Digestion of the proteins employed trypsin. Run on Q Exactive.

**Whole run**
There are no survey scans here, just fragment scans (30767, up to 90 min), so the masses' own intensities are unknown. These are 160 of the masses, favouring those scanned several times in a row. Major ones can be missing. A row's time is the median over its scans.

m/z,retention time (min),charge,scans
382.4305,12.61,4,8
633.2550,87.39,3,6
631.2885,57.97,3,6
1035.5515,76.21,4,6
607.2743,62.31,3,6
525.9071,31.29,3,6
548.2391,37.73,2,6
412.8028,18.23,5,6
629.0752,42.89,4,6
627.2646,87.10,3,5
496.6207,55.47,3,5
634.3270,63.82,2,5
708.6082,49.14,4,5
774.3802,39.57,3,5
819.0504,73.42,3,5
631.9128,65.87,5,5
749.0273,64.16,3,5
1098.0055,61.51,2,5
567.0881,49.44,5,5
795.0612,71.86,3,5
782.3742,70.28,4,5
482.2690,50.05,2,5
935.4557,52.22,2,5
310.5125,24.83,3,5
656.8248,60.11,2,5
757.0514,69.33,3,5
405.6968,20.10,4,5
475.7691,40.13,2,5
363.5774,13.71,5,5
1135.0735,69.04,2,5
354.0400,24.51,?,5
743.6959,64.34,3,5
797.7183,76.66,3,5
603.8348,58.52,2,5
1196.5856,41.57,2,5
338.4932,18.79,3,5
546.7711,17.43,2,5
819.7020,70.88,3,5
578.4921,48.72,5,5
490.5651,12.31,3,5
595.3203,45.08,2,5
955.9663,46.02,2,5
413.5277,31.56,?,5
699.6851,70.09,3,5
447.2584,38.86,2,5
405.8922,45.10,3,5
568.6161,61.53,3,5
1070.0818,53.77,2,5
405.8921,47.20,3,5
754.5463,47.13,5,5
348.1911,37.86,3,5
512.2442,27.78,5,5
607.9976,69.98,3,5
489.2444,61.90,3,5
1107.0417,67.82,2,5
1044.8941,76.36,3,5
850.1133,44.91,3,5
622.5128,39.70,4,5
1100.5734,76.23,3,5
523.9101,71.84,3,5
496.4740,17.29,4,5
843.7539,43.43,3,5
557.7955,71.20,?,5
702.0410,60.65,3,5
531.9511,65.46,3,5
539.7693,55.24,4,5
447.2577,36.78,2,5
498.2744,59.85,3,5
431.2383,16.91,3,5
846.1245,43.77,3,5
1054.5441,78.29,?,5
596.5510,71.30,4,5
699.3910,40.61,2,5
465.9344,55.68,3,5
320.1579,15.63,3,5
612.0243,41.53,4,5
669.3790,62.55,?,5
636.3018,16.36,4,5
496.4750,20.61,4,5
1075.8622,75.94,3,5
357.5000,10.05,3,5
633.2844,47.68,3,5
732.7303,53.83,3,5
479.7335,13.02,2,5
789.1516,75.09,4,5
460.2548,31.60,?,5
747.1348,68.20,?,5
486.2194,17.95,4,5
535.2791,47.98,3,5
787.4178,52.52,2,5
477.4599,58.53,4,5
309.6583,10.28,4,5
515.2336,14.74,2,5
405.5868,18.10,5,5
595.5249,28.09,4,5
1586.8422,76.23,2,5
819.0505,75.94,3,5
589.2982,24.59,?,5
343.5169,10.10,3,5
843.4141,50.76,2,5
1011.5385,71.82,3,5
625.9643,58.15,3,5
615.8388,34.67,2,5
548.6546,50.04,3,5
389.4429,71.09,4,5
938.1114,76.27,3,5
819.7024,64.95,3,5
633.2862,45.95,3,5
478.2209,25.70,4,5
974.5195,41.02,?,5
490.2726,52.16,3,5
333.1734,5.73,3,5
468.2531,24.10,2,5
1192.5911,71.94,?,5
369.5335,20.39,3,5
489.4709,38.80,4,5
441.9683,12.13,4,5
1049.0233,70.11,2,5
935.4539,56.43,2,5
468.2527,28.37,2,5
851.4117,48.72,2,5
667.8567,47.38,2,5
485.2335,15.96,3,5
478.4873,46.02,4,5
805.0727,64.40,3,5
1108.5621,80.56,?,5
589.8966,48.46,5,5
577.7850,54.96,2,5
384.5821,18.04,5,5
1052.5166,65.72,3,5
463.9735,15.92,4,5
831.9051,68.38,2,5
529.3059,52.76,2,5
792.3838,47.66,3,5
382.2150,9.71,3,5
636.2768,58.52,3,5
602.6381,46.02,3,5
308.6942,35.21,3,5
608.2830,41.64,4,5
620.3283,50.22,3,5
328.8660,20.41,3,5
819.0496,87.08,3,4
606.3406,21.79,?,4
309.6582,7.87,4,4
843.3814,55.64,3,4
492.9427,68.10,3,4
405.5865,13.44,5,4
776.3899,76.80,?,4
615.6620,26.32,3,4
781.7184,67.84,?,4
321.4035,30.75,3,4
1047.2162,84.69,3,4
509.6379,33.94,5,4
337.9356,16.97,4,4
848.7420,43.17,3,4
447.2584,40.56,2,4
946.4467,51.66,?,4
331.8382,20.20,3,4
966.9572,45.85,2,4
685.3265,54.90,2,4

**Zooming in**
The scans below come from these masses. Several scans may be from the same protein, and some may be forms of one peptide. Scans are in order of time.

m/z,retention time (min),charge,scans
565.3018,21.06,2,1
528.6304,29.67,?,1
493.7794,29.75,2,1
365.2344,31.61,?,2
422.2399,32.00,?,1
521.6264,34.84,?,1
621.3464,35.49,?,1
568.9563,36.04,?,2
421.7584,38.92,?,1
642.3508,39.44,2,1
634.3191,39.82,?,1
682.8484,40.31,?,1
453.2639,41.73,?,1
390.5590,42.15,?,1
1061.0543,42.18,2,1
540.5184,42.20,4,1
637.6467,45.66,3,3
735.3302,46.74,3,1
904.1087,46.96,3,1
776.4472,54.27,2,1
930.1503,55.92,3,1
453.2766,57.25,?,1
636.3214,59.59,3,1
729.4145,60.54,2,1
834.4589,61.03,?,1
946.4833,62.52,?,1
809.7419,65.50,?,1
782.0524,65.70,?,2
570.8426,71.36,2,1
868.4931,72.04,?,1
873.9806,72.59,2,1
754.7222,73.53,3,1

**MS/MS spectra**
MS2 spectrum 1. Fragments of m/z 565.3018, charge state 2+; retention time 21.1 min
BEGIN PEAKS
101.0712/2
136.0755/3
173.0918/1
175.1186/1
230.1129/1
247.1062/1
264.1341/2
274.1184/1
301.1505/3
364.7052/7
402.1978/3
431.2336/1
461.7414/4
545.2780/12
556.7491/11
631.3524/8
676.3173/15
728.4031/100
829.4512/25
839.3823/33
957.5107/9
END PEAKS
Matched peaks: y1 at 175.1186 | y7 at 631.3524 | y8 at 728.4031 | y8(2+) at 364.7052 | y9 at 829.4512 | y10 at 957.5107 | b2 at 173.0918 | b3 at 301.1505 | b4 at 402.1978 | internal QT at 230.1129 | immonium Q at 101.0712
Peptide: TAQTPGGTGALR, probability 0.90
Probably mixed in: QYYMNQQR (2+, m/z 565.76): y3 at 431.2336 | y4 at 545.2780 | y5 at 676.3173 | y6 at 839.3823

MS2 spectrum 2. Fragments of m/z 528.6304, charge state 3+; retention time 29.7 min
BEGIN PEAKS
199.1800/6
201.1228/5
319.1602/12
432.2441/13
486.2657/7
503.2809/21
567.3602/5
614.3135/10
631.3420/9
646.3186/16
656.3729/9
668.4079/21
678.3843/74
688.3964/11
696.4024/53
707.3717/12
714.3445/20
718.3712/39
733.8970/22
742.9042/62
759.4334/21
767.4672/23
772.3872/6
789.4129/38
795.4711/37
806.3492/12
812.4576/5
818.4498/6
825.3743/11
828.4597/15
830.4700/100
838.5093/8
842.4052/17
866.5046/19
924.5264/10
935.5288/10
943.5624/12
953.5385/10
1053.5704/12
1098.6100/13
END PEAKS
Matched peaks: y3 at 319.1602 | y4 at 432.2441 | y5 at 503.2809 | y6 at 631.3420 | y7 at 718.3712 | y8 at 789.4129 | y11 at 1098.6100 | y13(2+) at 678.3843 | y14(2+) at 742.9042 | b4 at 486.2657 | b6 at 696.4024 | b7 at 795.4711 | b8 at 866.5046 | b9 at 953.5385 | y6-NH3 at 614.3135 | y8-NH3 at 772.3872 | y14-H2O(2+) at 733.8970 | b9-H2O at 935.5288 | a2 at 201.1228 | a6 at 668.4079 | a8 at 838.5093
Peptide: VETRPIVASQAIGDK, probability 0.99

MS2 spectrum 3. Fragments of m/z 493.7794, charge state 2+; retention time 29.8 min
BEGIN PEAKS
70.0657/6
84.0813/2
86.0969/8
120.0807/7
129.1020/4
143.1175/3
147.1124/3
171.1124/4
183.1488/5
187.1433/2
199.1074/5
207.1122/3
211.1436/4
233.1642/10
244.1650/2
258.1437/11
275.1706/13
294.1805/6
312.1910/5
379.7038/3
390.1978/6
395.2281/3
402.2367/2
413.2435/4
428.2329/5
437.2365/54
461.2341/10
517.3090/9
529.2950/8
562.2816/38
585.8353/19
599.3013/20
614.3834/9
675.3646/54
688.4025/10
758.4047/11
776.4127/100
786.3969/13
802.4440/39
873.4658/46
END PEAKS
Matched peaks: y1 at 147.1124 | y2 at 275.1706 | y3 at 390.1978 | y4 at 461.2341 | y5 at 562.2816 | y6 at 675.3646 | y7 at 776.4127 | y8 at 873.4658 | y8(2+) at 437.2365 | b2 at 211.1436 | b3 at 312.1910 | y1-H2O at 129.1020 | y2-NH3 at 258.1437 | y7-H2O at 758.4047 | y7-H2O(2+) at 379.7038 | y8-H2O(2+) at 428.2329 | b3-H2O at 294.1805 | a2 at 183.1488 | internal PT-CO at 171.1124 | internal PT at 199.1074 | internal PTLTAD at 599.3013 | immonium P at 70.0657 | immonium K-NH3 at 84.0813 | immonium L/I at 86.0969
Peptide: LPTLTADQK, probability 0.99

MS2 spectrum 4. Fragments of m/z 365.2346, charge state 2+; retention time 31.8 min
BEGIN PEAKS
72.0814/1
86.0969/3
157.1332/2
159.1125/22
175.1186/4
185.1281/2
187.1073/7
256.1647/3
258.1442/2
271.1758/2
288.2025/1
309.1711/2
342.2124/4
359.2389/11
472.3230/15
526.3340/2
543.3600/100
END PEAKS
Matched peaks: y1 at 175.1186 | y2 at 288.2025 | y3 at 359.2389 | y4 at 472.3230 | y5 at 543.3600 | b2 at 187.1073 | b3 at 258.1442 | y2-NH3 at 271.1758 | y3-NH3 at 342.2124 | y5-NH3 at 526.3340 | a2 at 159.1125 | internal AI-CO at 157.1332 | internal AI at 185.1281 | internal AIA at 256.1647 | immonium V at 72.0814 | immonium L/I at 86.0969
Peptide: SVAIALR, probability 0.99

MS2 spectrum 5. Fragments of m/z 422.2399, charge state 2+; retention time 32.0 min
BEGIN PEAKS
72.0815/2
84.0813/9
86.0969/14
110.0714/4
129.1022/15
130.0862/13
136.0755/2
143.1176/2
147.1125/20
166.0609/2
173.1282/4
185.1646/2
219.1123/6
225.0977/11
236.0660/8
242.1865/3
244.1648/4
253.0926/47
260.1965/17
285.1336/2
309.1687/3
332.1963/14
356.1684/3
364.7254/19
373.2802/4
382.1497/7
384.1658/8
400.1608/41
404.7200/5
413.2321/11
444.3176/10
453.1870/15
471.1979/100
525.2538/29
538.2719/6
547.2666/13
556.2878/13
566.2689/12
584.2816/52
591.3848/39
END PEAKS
Matched peaks: y1 at 147.1125 | y2 at 260.1965 | y3 at 373.2802 | y4 at 444.3176 | y5 at 591.3848 | y6(2+) at 364.7254 | b2 at 253.0926 | b3 at 400.1608 | b4 at 471.1979 | b5 at 584.2816 | y1-H2O at 129.1022 | y1-NH3 at 130.0862 | y2-H2O at 242.1865 | b3-H2O at 382.1497 | b4-H2O at 453.1870 | b5-H2O at 566.2689 | a2 at 225.0977 | a5 at 556.2878 | parent-H2O(2+) at 413.2321 | internal FA at 219.1123 | internal HF at 285.1336 | internal FAI at 332.1963 | internal HFA at 356.1684 | immonium K-NH3 at 84.0813 | immonium L/I at 86.0969 | immonium H at 110.0714
Peptide: DHFAILK, probability 0.99

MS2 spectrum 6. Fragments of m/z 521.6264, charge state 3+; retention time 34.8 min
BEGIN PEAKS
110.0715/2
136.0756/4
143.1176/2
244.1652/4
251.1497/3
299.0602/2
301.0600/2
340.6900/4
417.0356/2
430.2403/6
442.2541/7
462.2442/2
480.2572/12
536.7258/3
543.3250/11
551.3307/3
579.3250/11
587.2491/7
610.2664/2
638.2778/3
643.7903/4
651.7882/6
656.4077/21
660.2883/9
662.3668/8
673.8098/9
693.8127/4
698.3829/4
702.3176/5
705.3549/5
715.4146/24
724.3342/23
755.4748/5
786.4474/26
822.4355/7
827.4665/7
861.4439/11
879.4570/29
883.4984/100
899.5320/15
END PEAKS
Matched peaks: y6 at 715.4146 | y7 at 786.4474 | y8 at 883.4984 | y8(2+) at 442.2541 | b2 at 251.1497 | b4 at 480.2572 | b5 at 579.3250 | b6(2+) at 340.6900 | y6-NH3 at 698.3829 | b4-H2O at 462.2442 | b6-H2O at 662.3668 | a5 at 551.3307 | immonium H at 110.0715
Peptide: HLTQVTPAGQEIIR, probability 0.90

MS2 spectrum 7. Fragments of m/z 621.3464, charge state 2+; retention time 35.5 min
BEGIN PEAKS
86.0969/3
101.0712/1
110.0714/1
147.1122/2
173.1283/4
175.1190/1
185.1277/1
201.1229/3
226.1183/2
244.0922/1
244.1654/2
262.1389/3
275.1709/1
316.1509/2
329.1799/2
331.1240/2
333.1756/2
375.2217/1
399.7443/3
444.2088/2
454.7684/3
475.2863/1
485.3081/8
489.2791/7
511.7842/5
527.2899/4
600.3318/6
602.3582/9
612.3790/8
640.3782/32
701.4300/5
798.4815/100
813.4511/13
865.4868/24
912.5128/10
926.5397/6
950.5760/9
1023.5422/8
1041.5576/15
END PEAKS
Matched peaks: y1 at 175.1190 | y4 at 489.2791 | y5 at 602.3582 | y6 at 701.4300 | y7 at 798.4815 | y7(2+) at 399.7443 | y8 at 926.5397 | y9 at 1041.5576 | b2 at 201.1229 | b3 at 316.1509 | b4 at 444.2088 | y8-H2O(2+) at 454.7684 | a2 at 173.1283 | internal QP at 226.1183 | internal DQ at 244.0922 | internal SDQ at 331.1240 | immonium L/I at 86.0969 | immonium Q at 101.0712
Peptide: LSDQPVLSVQR, probability 0.99

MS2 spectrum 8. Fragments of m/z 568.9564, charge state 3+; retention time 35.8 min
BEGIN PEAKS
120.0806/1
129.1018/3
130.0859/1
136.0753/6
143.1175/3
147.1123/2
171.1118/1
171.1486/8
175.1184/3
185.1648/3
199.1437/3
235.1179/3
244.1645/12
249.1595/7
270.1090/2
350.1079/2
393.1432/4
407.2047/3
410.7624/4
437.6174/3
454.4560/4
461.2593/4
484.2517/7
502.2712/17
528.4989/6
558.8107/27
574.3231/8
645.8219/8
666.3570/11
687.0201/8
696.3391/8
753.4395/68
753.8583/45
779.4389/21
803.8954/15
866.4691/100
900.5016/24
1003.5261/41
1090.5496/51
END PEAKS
Matched peaks: y1 at 175.1184 | y5 at 666.3570 | y6 at 779.4389 | y7 at 866.4691 | y8 at 1003.5261 | y8(2+) at 502.2712 | y9 at 1090.5496 | y11(2+) at 645.8219 | y12(2+) at 696.3391 | y13(2+) at 753.8583 | b2 at 199.1437 | a2 at 171.1486 | immonium Y at 136.0753
Peptide: VVDTAESHSLNLTYR, probability 0.99

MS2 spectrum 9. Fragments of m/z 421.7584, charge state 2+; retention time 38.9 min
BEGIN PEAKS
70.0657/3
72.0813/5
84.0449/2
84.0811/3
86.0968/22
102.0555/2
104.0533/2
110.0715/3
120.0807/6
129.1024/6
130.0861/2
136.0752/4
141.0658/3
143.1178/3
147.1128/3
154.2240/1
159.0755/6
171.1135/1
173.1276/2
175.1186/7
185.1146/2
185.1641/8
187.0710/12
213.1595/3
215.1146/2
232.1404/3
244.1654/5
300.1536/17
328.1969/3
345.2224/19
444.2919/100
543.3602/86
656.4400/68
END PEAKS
Matched peaks: y1 at 175.1186 | y2 at 232.1404 | y3 at 345.2224 | y4 at 444.2919 | y5 at 543.3602 | y6 at 656.4400 | b2 at 187.0710 | b3 at 300.1536 | y2-NH3 at 215.1146 | y3-NH3 at 328.1969 | a2 at 159.0755 | internal LG-CO at 143.1178 | internal LG at 171.1135 | internal LV-CO at 185.1641 | internal LV at 213.1595 | immonium V at 72.0813 | immonium E-H2O at 84.0449 | immonium L/I at 86.0968 | immonium E at 102.0555
Peptide: GELVVLGR, probability 0.99

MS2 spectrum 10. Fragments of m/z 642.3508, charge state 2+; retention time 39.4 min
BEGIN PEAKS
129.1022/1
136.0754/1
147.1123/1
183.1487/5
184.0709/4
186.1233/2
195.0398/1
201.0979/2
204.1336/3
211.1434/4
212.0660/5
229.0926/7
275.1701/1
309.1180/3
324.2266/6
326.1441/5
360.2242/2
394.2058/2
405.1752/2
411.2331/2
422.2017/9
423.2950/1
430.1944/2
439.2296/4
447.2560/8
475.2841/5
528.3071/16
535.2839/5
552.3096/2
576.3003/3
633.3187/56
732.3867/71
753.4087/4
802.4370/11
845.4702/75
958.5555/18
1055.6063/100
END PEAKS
Matched peaks: y1 at 147.1123 | y2 at 204.1336 | y4 at 360.2242 | y5 at 447.2560 | y6 at 576.3003 | y7 at 633.3187 | y8 at 732.3867 | y9 at 845.4702 | y10 at 958.5555 | y11 at 1055.6063 | y11(2+) at 528.3071 | b2 at 229.0926 | b3 at 326.1441 | b4 at 439.2296 | b5 at 552.3096 | y1-H2O at 129.1022 | y2-H2O at 186.1233 | b2-NH3 at 212.0660 | b3-NH3 at 309.1180 | b4-NH3 at 422.2017 | b5-NH3 at 535.2839 | a2 at 201.0979 | a4 at 411.2331 | internal PL-CO at 183.1487 | internal PL at 211.1434 | internal PLL at 324.2266 | internal PLLV at 423.2950
Peptide: NNPLLVGESGVGK, probability 0.99

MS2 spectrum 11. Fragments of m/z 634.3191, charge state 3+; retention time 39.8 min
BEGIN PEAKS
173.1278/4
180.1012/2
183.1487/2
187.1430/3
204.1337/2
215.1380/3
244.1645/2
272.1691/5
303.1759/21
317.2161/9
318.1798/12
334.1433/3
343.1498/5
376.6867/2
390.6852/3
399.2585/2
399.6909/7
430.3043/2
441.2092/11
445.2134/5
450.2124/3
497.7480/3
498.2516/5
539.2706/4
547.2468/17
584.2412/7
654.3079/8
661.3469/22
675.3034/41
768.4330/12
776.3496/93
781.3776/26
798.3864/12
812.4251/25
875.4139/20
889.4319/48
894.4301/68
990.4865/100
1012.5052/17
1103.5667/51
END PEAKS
Matched peaks: y2 at 303.1759 | y4 at 547.2468 | y5 at 675.3034 | y6 at 776.3496 | y7 at 889.4319 | y8 at 990.4865 | y9 at 1103.5667 | y13(2+) at 781.3776 | y15(2+) at 894.4301 | b7(2+) at 399.6909 | b9 at 1012.5052 | b7-H2O(2+) at 390.6852 | b9-H2O(2+) at 497.7480 | a2 at 183.1487 | internal TL-CO at 187.1430 | internal TL at 215.1380 | internal PEGYH at 584.2412
Peptide: LPEGYHTLTLTQEDQR, probability 0.99

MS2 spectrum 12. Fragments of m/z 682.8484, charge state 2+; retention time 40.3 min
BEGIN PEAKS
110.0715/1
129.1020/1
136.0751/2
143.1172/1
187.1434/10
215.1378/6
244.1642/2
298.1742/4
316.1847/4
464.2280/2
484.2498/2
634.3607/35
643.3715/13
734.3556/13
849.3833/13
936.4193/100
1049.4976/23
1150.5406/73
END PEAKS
Matched peaks: y4 at 464.2280 | y7 at 734.3556 | y8 at 849.3833 | y9 at 936.4193 | y10 at 1049.4976 | y11 at 1150.5406 | b2 at 215.1378 | b3 at 316.1847 | b3-H2O at 298.1742 | a2 at 187.1434
Peptide: TLTISDNGVGMTR, probability 0.99

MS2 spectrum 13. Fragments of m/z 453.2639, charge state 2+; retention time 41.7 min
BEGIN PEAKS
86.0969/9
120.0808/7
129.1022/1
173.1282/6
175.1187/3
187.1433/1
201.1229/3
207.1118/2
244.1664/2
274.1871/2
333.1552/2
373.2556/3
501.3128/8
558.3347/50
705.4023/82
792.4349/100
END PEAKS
Matched peaks: y1 at 175.1187 | y2 at 274.1871 | y3 at 373.2556 | y4 at 501.3128 | y5 at 558.3347 | y6 at 705.4023 | y7 at 792.4349 | b2 at 201.1229 | a2 at 173.1282 | internal FGQ at 333.1552 | immonium L/I at 86.0969 | immonium F at 120.0808
Peptide: LSFGQVVR, probability 0.99

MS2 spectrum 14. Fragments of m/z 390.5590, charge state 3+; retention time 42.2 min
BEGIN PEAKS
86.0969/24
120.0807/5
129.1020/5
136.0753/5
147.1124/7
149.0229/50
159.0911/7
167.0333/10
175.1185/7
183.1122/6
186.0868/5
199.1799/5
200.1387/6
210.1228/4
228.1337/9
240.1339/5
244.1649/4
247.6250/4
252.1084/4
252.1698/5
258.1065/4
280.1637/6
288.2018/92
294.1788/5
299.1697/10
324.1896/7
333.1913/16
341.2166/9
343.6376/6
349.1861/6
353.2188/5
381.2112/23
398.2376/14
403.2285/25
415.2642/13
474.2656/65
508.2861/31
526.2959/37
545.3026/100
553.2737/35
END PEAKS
Matched peaks: y1 at 175.1185 | y2 at 288.2018 | y3 at 403.2285 | y4 at 474.2656 | y5 at 545.3026 | b2 at 228.1337 | b3 at 341.2166 | b4 at 398.2376 | b5 at 526.2959 | b2-H2O at 210.1228 | b3-NH3 at 324.1896 | b4-NH3 at 381.2112 | b5-H2O at 508.2861 | a2 at 200.1387 | internal GQ at 186.0868 | internal AAD at 258.1065 | internal IGQ at 299.1697 | immonium L/I at 86.0969
Peptide: QVIGQVAADLR, probability 0.99

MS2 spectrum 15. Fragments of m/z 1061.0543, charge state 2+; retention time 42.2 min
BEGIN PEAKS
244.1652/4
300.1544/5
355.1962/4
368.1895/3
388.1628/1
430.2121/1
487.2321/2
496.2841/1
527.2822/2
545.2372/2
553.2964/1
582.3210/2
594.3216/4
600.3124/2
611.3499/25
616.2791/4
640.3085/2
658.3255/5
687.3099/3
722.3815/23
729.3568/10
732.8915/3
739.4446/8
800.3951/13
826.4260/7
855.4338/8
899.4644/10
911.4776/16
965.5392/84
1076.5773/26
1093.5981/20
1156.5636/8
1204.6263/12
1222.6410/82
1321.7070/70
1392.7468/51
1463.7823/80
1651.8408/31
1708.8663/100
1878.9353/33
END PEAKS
Matched peaks: y2 at 244.1652 | y6 at 611.3499 | y7 at 739.4446 | y9 at 965.5392 | y10 at 1093.5981 | y11 at 1222.6410 | y12 at 1321.7070 | y13 at 1392.7468 | y14 at 1463.7823 | y16 at 1651.8408 | y16(2+) at 826.4260 | y17 at 1708.8663 | y18(2+) at 911.4776 | b3 at 300.1544 | b6 at 527.2822 | b7 at 658.3255 | b8 at 729.3568 | b9 at 800.3951 | b10 at 899.4644 | b12 at 1156.5636 | y3-NH3 at 355.1962 | y6-NH3 at 594.3216 | y10-NH3 at 1076.5773 | y11-H2O at 1204.6263 | b7-H2O at 640.3085 | internal PAAQ at 368.1895
Peptide: GEILGGMAAVEQPEKPAAQPK, probability 0.99

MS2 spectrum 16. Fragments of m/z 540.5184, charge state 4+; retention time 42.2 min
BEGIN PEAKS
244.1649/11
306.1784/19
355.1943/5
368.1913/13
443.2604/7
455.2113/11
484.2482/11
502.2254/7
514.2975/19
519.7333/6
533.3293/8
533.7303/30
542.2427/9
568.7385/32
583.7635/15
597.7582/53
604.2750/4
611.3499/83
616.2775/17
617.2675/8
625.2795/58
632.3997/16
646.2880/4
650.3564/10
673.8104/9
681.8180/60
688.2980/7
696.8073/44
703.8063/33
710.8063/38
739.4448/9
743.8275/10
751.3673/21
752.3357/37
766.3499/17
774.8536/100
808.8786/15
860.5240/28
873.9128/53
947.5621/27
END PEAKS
Matched peaks: y2 at 244.1649 | y4 at 443.2604 | y5 at 514.2975 | y6 at 611.3499 | y6(2+) at 306.1784 | y7 at 739.4448 | y14(2+) at 751.3673 | y17(2+) at 873.9128 | b15(2+) at 774.8536 | y3-NH3 at 355.1943 | internal PAAQ at 368.1913
Peptide: GEILGGMAAVEQPEKPAAQPK plus a calcium ion in place of two protons (+37.947 Da), site not determined, probability 0.40

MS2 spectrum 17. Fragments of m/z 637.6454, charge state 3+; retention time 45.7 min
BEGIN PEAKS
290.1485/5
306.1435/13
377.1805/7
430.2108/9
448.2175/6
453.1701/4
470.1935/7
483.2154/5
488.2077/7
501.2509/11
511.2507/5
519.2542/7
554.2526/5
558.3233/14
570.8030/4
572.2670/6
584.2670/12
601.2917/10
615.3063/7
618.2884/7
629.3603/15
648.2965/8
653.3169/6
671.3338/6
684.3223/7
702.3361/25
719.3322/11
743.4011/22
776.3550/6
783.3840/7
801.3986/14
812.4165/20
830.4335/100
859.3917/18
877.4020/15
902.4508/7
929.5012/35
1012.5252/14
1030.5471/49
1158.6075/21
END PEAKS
Matched peaks: y5 at 558.3233 | y6 at 629.3603 | y7 at 743.4011 | y8 at 830.4335 | y8-H2O at 812.4165
Peptide: GREGNQAPPSSSNADAPKK, probability 0.20; else [Carbamidomethyl]-TDGSSTLASFGERVGNQK, probability 0.10
Another sequence also explains some of the peaks.

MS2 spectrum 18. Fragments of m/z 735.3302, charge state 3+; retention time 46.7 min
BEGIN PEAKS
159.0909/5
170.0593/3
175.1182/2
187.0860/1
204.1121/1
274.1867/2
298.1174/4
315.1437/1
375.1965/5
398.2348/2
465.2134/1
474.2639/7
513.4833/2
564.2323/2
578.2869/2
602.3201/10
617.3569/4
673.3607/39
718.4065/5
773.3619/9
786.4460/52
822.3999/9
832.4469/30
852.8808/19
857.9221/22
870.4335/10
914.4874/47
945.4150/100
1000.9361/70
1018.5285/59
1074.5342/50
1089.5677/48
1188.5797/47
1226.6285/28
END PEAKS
Matched peaks: y1 at 175.1182 | y2 at 274.1867 | y5 at 617.3569 | y6 at 718.4065 | y7 at 832.4469 | y8 at 1018.5285 | y9 at 1089.5677 | y10 at 1226.6285 | y14(2+) at 852.8808 | y16(2+) at 945.4150 | b2 at 315.1437 | y17-NH3(2+) at 1000.9361 | b2-NH3 at 298.1174 | immonium W at 159.0909
Peptide: WQGQC[Carbamidomethyl]SAC[Carbamidomethyl]HAWNTITEVR, probability 0.99

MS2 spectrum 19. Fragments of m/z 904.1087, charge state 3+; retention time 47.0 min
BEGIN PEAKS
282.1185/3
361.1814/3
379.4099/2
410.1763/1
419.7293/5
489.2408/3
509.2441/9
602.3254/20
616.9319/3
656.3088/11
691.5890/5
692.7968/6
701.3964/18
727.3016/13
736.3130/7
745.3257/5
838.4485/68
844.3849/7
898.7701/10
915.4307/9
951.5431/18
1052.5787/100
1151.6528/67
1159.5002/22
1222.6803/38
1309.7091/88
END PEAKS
Matched peaks: y3 at 361.1814 | y4 at 489.2408 | y5 at 602.3254 | y6 at 701.3964 | y7 at 838.4485 | y7(2+) at 419.7293 | y8 at 951.5431 | y9 at 1052.5787 | y10 at 1151.6528 | y11 at 1222.6803 | y12 at 1309.7091 | b2 at 282.1185 | b3 at 410.1763 | b4 at 509.2441 | b5 at 656.3088 | b7 at 844.3849 | b8 at 915.4307 | b10 at 1159.5002 | b12-NH3(2+) at 692.7968 | b13-NH3(2+) at 736.3130
Peptide: H[Carbamidomethyl]SQVFSTAEDNQSAVTIHVLQGER, probability 0.60; else [Carbamidomethyl]-HSQVFSTAEDNQSAVTIHVLQGER, probability 0.10
The site of the modification is ambiguous.

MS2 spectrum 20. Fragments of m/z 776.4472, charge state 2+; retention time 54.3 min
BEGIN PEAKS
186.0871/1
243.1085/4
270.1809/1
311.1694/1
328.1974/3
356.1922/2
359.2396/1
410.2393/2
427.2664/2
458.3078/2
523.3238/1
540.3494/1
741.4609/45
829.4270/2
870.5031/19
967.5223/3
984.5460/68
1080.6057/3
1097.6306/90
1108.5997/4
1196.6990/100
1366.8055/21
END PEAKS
Matched peaks: y3 at 359.2396 | y4 at 458.3078 | y7 at 741.4609 | y8 at 870.5031 | y9 at 984.5460 | y10 at 1097.6306 | y11 at 1196.6990 | y13 at 1366.8055 | b2 at 186.0871 | b3 at 243.1085 | b4 at 356.1922 | y5-NH3 at 540.3494 | y9-NH3 at 967.5223 | y10-NH3 at 1080.6057 | a4 at 328.1974 | internal GIV at 270.1809
Peptide: GQGIVLNEPSVVAIR, probability 0.99

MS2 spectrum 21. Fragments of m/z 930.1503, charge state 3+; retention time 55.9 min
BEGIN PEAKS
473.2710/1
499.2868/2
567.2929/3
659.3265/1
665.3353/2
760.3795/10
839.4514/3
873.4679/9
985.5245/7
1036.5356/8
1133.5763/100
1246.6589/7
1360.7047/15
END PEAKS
Matched peaks: y5 at 473.2710 | y7 at 659.3265 | y8 at 760.3795 | y9 at 873.4679 | y10 at 1036.5356 | y11 at 1133.5763 | y11(2+) at 567.2929 | y12 at 1246.6589 | y13 at 1360.7047 | b4 at 499.2868 | b9 at 985.5245 | b12(2+) at 665.3353 | b8-H2O at 839.4514
Peptide: [Carbamidomethyl]-AKIELSSAQQTDVNLPYITADATGPK, probability 0.25; else AK[Carbamidomethyl]IELSSAQQTDVNLPYITADATGPK, probability 0.10
The site of the modification is ambiguous.

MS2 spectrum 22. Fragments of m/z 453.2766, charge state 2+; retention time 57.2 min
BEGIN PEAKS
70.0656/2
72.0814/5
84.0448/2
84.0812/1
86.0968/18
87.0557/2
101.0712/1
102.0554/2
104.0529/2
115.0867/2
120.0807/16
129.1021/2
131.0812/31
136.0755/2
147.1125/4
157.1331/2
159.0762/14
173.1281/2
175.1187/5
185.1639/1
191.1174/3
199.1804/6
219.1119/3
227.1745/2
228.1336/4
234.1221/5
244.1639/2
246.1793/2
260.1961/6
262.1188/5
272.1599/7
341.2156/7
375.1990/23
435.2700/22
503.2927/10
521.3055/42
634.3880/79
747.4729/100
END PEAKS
Matched peaks: y1 at 147.1125 | y2 at 260.1961 | y4 at 521.3055 | y5 at 634.3880 | y6 at 747.4729 | b2 at 159.0762 | b3 at 272.1599 | y1-H2O at 129.1021 | y4-H2O at 503.2927 | a2 at 131.0812 | a3 at 244.1639 | internal LI-CO at 199.1804 | internal LI at 227.1745 | internal IN at 228.1336 | internal NF-CO at 234.1221 | internal NF at 262.1188 | internal LIN at 341.2156 | internal INF at 375.1990 | immonium K-NH3 at 84.0812 | immonium L/I at 86.0968 | immonium N at 87.0557 | immonium F at 120.0807
Peptide: SALINFLK, probability 0.99

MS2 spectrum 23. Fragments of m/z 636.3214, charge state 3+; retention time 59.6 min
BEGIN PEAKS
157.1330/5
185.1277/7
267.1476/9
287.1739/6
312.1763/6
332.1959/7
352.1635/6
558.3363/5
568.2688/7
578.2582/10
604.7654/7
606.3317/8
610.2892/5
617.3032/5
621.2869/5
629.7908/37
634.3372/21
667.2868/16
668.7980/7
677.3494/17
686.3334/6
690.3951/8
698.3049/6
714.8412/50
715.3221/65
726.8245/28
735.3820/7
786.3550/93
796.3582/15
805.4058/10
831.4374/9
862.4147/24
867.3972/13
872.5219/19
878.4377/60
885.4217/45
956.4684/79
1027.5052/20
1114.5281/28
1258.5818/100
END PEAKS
Matched peaks: y5 at 578.2582 | y6 at 715.3221 | y7 at 786.3550 | y8 at 885.4217 | y10 at 1027.5052 | y11 at 1114.5281 | y13 at 1258.5818 | y13(2+) at 629.7908 | y14(2+) at 686.3334 | y15(2+) at 714.8412 | b2 at 185.1277 | b3 at 332.1959 | y13-NH3(2+) at 621.2869 | a2 at 157.1330 | internal FFG at 352.1635
Peptide: IAFFGLGSSAAVAHDAMNK, probability 0.99

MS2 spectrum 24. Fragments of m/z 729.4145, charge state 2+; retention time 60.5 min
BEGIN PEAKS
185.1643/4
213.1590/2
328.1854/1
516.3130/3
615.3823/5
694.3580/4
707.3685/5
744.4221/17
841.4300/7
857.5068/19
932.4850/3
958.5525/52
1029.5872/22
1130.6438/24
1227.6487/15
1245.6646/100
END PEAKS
Matched peaks: y4 at 516.3130 | y5 at 615.3823 | y6 at 744.4221 | y7 at 857.5068 | y8 at 958.5525 | y9 at 1029.5872 | y10 at 1130.6438 | y11 at 1245.6646 | b2 at 213.1590 | b3 at 328.1854 | y11-H2O at 1227.6487 | a2 at 185.1643
Peptide: LVDTATLEVEVLR, probability 0.99

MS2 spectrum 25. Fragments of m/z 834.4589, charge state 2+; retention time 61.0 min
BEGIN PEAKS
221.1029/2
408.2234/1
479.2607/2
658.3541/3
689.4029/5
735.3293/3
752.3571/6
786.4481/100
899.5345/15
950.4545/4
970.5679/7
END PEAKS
Matched peaks: y3 at 408.2234 | y4 at 479.2607 | y6 at 689.4029 | y7 at 786.4481 | y8 at 899.5345 | y9 at 970.5679 | b7-NH3 at 752.3571
Peptide: LLNENNALPPLANFK, probability 0.90

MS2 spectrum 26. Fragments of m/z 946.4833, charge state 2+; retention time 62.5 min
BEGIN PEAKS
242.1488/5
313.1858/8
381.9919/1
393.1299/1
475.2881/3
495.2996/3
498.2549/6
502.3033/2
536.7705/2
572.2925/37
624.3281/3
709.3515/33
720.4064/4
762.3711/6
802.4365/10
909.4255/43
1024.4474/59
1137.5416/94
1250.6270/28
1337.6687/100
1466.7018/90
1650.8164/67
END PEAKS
Matched peaks: y4 at 572.2925 | y5 at 709.3515 | y7 at 909.4255 | y8 at 1024.4474 | y9 at 1137.5416 | y10 at 1250.6270 | y11 at 1337.6687 | y12 at 1466.7018 | y14 at 1650.8164 | b2 at 242.1488 | b3 at 313.1858 | b6-H2O at 624.3281
Peptide: IQALESILDAEHPNWR, probability 0.99

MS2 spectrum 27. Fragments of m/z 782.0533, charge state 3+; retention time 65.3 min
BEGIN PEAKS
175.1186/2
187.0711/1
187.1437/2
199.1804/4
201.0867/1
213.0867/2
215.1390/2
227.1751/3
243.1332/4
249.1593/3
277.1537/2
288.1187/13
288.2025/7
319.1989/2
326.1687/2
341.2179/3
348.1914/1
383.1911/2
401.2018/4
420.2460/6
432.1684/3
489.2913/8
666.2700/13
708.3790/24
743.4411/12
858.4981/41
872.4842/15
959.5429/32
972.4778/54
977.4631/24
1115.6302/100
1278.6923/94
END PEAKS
Matched peaks: y3 at 319.1989 | y4 at 420.2460 | y8 at 858.4981 | y9 at 959.5429 | y11 at 1115.6302 | y12 at 1278.6923 | y13(2+) at 708.3790 | y17(2+) at 972.4778 | b3 at 288.1187 | b4 at 401.2018 | y7-H2O at 743.4411 | b4-H2O at 383.1911 | internal GE at 187.0711 | internal LT-CO at 187.1437 | internal LL-CO at 199.1804 | internal PD at 213.0867 | internal LT at 215.1390 | internal LL at 227.1751 | internal EL at 243.1332 | internal LY-CO at 249.1593 | internal LY at 277.1537 | internal PDL at 326.1687 | internal LYA at 348.1914 | internal YMH at 432.1684
Peptide: TGELYAYMHYGVTPDLLTTAK, probability 0.90

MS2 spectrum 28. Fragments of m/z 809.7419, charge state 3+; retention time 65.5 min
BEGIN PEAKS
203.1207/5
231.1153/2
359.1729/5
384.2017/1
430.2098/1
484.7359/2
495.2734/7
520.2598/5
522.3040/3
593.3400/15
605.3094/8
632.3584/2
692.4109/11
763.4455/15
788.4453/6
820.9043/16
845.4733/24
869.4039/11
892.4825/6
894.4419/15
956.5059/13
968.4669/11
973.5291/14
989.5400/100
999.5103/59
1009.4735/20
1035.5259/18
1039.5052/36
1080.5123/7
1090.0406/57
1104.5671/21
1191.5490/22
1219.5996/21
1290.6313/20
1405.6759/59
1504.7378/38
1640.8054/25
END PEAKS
Matched peaks: y4 at 522.3040 | y5 at 593.3400 | y6 at 692.4109 | y7 at 763.4455 | y8 at 892.4825 | y9 at 989.5400 | y9(2+) at 495.2734 | y10 at 1104.5671 | y11 at 1219.5996 | y12 at 1290.6313 | y15 at 1640.8054 | y15(2+) at 820.9043 | y16(2+) at 894.4419 | y18(2+) at 999.5103 | b2 at 231.1153 | b3 at 359.1729 | b4 at 430.2098 | y20-H2O(2+) at 1090.0406 | a2 at 203.1207 | internal FHV at 384.2017
Peptide: MVQAPIFHVNADDPEAVAFVTR, probability 0.99

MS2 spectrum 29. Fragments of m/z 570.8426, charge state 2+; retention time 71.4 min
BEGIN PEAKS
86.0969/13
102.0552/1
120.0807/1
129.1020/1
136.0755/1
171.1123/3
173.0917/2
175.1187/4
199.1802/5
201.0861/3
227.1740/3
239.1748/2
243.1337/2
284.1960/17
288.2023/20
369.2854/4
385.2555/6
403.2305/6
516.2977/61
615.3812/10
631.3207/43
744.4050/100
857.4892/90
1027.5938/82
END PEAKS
Matched peaks: y1 at 175.1187 | y2 at 288.2023 | y3 at 385.2555 | y4 at 516.2977 | y5 at 631.3207 | y6 at 744.4050 | y7 at 857.4892 | y9 at 1027.5938 | b2 at 171.1123 | b3 at 284.1960 | internal LL-CO at 199.1802 | internal LL at 227.1740 | immonium L/I at 86.0969
Peptide: IGLLLDMPLR, probability 0.99

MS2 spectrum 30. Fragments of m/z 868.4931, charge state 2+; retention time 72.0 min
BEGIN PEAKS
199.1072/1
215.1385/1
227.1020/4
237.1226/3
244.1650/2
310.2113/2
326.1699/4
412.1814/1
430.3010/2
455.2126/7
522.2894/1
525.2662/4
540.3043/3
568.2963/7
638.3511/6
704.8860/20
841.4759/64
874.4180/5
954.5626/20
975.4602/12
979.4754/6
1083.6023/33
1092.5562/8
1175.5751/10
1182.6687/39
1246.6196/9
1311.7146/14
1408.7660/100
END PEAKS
Matched peaks: y4 at 430.3010 | y8 at 841.4759 | y9 at 954.5626 | y10 at 1083.6023 | y11 at 1182.6687 | y12 at 1311.7146 | y13 at 1408.7660 | y13(2+) at 704.8860 | b2 at 215.1385 | b3-H2O at 310.2113 | internal PE-CO at 199.1072 | internal PE at 227.1020 | internal PEV at 326.1699 | internal PNAE at 412.1814 | internal PEVE at 455.2126 | internal PNAEL at 525.2662 | internal PEVEL at 568.2963 | internal PNAELL at 638.3511
Peptide: LTIPEVELPNAELLGK, probability 0.99

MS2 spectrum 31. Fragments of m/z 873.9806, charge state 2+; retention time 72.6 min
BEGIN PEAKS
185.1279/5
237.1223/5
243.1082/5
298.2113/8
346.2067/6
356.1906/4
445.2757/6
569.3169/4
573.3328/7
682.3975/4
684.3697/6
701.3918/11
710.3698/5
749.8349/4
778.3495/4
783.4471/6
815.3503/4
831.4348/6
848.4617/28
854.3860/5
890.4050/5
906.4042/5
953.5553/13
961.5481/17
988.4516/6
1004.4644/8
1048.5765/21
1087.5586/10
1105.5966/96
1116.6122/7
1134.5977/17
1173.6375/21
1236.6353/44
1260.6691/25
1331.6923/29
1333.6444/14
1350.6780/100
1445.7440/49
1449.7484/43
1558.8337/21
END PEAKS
Matched peaks: y3 at 346.2067 | y4 at 445.2757 | y5 at 573.3328 | y6 at 701.3918 | y7 at 848.4617 | y8 at 961.5481 | y9 at 1048.5765 | y10 at 1105.5966 | y11 at 1236.6353 | y12 at 1350.6780 | y13 at 1449.7484 | b2 at 185.1279 | b3 at 298.2113 | y6-NH3 at 684.3697 | y7-NH3 at 831.4348 | y12-NH3 at 1333.6444 | internal QQV at 356.1906
Peptide: IAIVNMGSLFQQVAQK, probability 0.99

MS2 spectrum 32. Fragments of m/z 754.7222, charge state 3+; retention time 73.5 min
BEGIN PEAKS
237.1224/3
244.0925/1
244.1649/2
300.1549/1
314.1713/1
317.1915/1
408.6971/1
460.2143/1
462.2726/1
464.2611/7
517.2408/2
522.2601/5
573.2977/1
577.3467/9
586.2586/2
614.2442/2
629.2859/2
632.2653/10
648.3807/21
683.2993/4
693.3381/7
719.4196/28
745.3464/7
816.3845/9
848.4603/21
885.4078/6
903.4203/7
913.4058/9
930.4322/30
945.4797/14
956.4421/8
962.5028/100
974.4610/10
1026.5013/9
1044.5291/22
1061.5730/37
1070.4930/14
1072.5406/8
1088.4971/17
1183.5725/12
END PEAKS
Matched peaks: y3 at 317.1915 | y4 at 464.2611 | y5 at 577.3467 | y6 at 648.3807 | y7 at 719.4196 | y8 at 848.4603 | y9 at 962.5028 | y10 at 1061.5730 | b5 at 460.2143 | b10 at 903.4203 | b11 at 974.4610 | b12 at 1088.4971 | y9-NH3 at 945.4797 | b7-H2O at 586.2586 | b10-H2O at 885.4078 | b11-H2O at 956.4421 | b12-H2O at 1070.4930 | b13-H2O at 1183.5725 | internal NE at 244.0925 | internal ADL at 300.1549 | internal PGFSGA at 517.2408
Peptide: GTPGFSGADLANLVNEAALFAAR, probability 0.99

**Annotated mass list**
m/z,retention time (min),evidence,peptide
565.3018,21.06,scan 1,TAQTPGGTGALR
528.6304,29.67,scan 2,VETRPIVASQAIGDK
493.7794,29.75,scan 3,LPTLTADQK
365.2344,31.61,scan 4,SVAIALR
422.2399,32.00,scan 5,DHFAILK
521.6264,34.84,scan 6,HLTQVTPAGQEIIR
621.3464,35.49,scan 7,LSDQPVLSVQR
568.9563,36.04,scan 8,VVDTAESHSLNLTYR
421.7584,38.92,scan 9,GELVVLGR
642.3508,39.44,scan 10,NNPLLVGESGVGK
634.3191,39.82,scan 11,LPEGYHTLTLTQEDQR
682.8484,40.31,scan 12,TLTISDNGVGMTR
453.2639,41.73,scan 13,LSFGQVVR
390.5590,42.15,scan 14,QVIGQVAADLR
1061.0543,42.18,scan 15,GEILGGMAAVEQPEKPAAQPK
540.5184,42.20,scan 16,GEILGGMAAVEQPEKPAAQPK with a calcium ion in place of two protons (+37.947 Da) (unlocalised) (only a guess)
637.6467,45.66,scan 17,GREGNQAPPSSSNADAPKK (only a guess)
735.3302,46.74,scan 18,WQGQC[Carbamidomethyl]SAC[Carbamidomethyl]HAWNTITEVR
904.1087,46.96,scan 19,H[Carbamidomethyl]SQVFSTAEDNQSAVTIHVLQGER (uncertain)
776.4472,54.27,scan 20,GQGIVLNEPSVVAIR
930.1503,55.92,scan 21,[Carbamidomethyl]-AKIELSSAQQTDVNLPYITADATGPK (only a guess)
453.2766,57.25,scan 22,SALINFLK
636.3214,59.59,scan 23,IAFFGLGSSAAVAHDAMNK
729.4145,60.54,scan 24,LVDTATLEVEVLR
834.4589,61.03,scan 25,LLNENNALPPLANFK
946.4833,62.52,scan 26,IQALESILDAEHPNWR
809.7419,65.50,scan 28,MVQAPIFHVNADDPEAVAFVTR
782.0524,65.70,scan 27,TGELYAYMHYGVTPDLLTTAK
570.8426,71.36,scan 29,IGLLLDMPLR
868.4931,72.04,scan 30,LTIPEVELPNAELLGK
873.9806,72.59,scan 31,IAIVNMGSLFQQVAQK
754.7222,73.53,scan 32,GTPGFSGADLANLVNEAALFAAR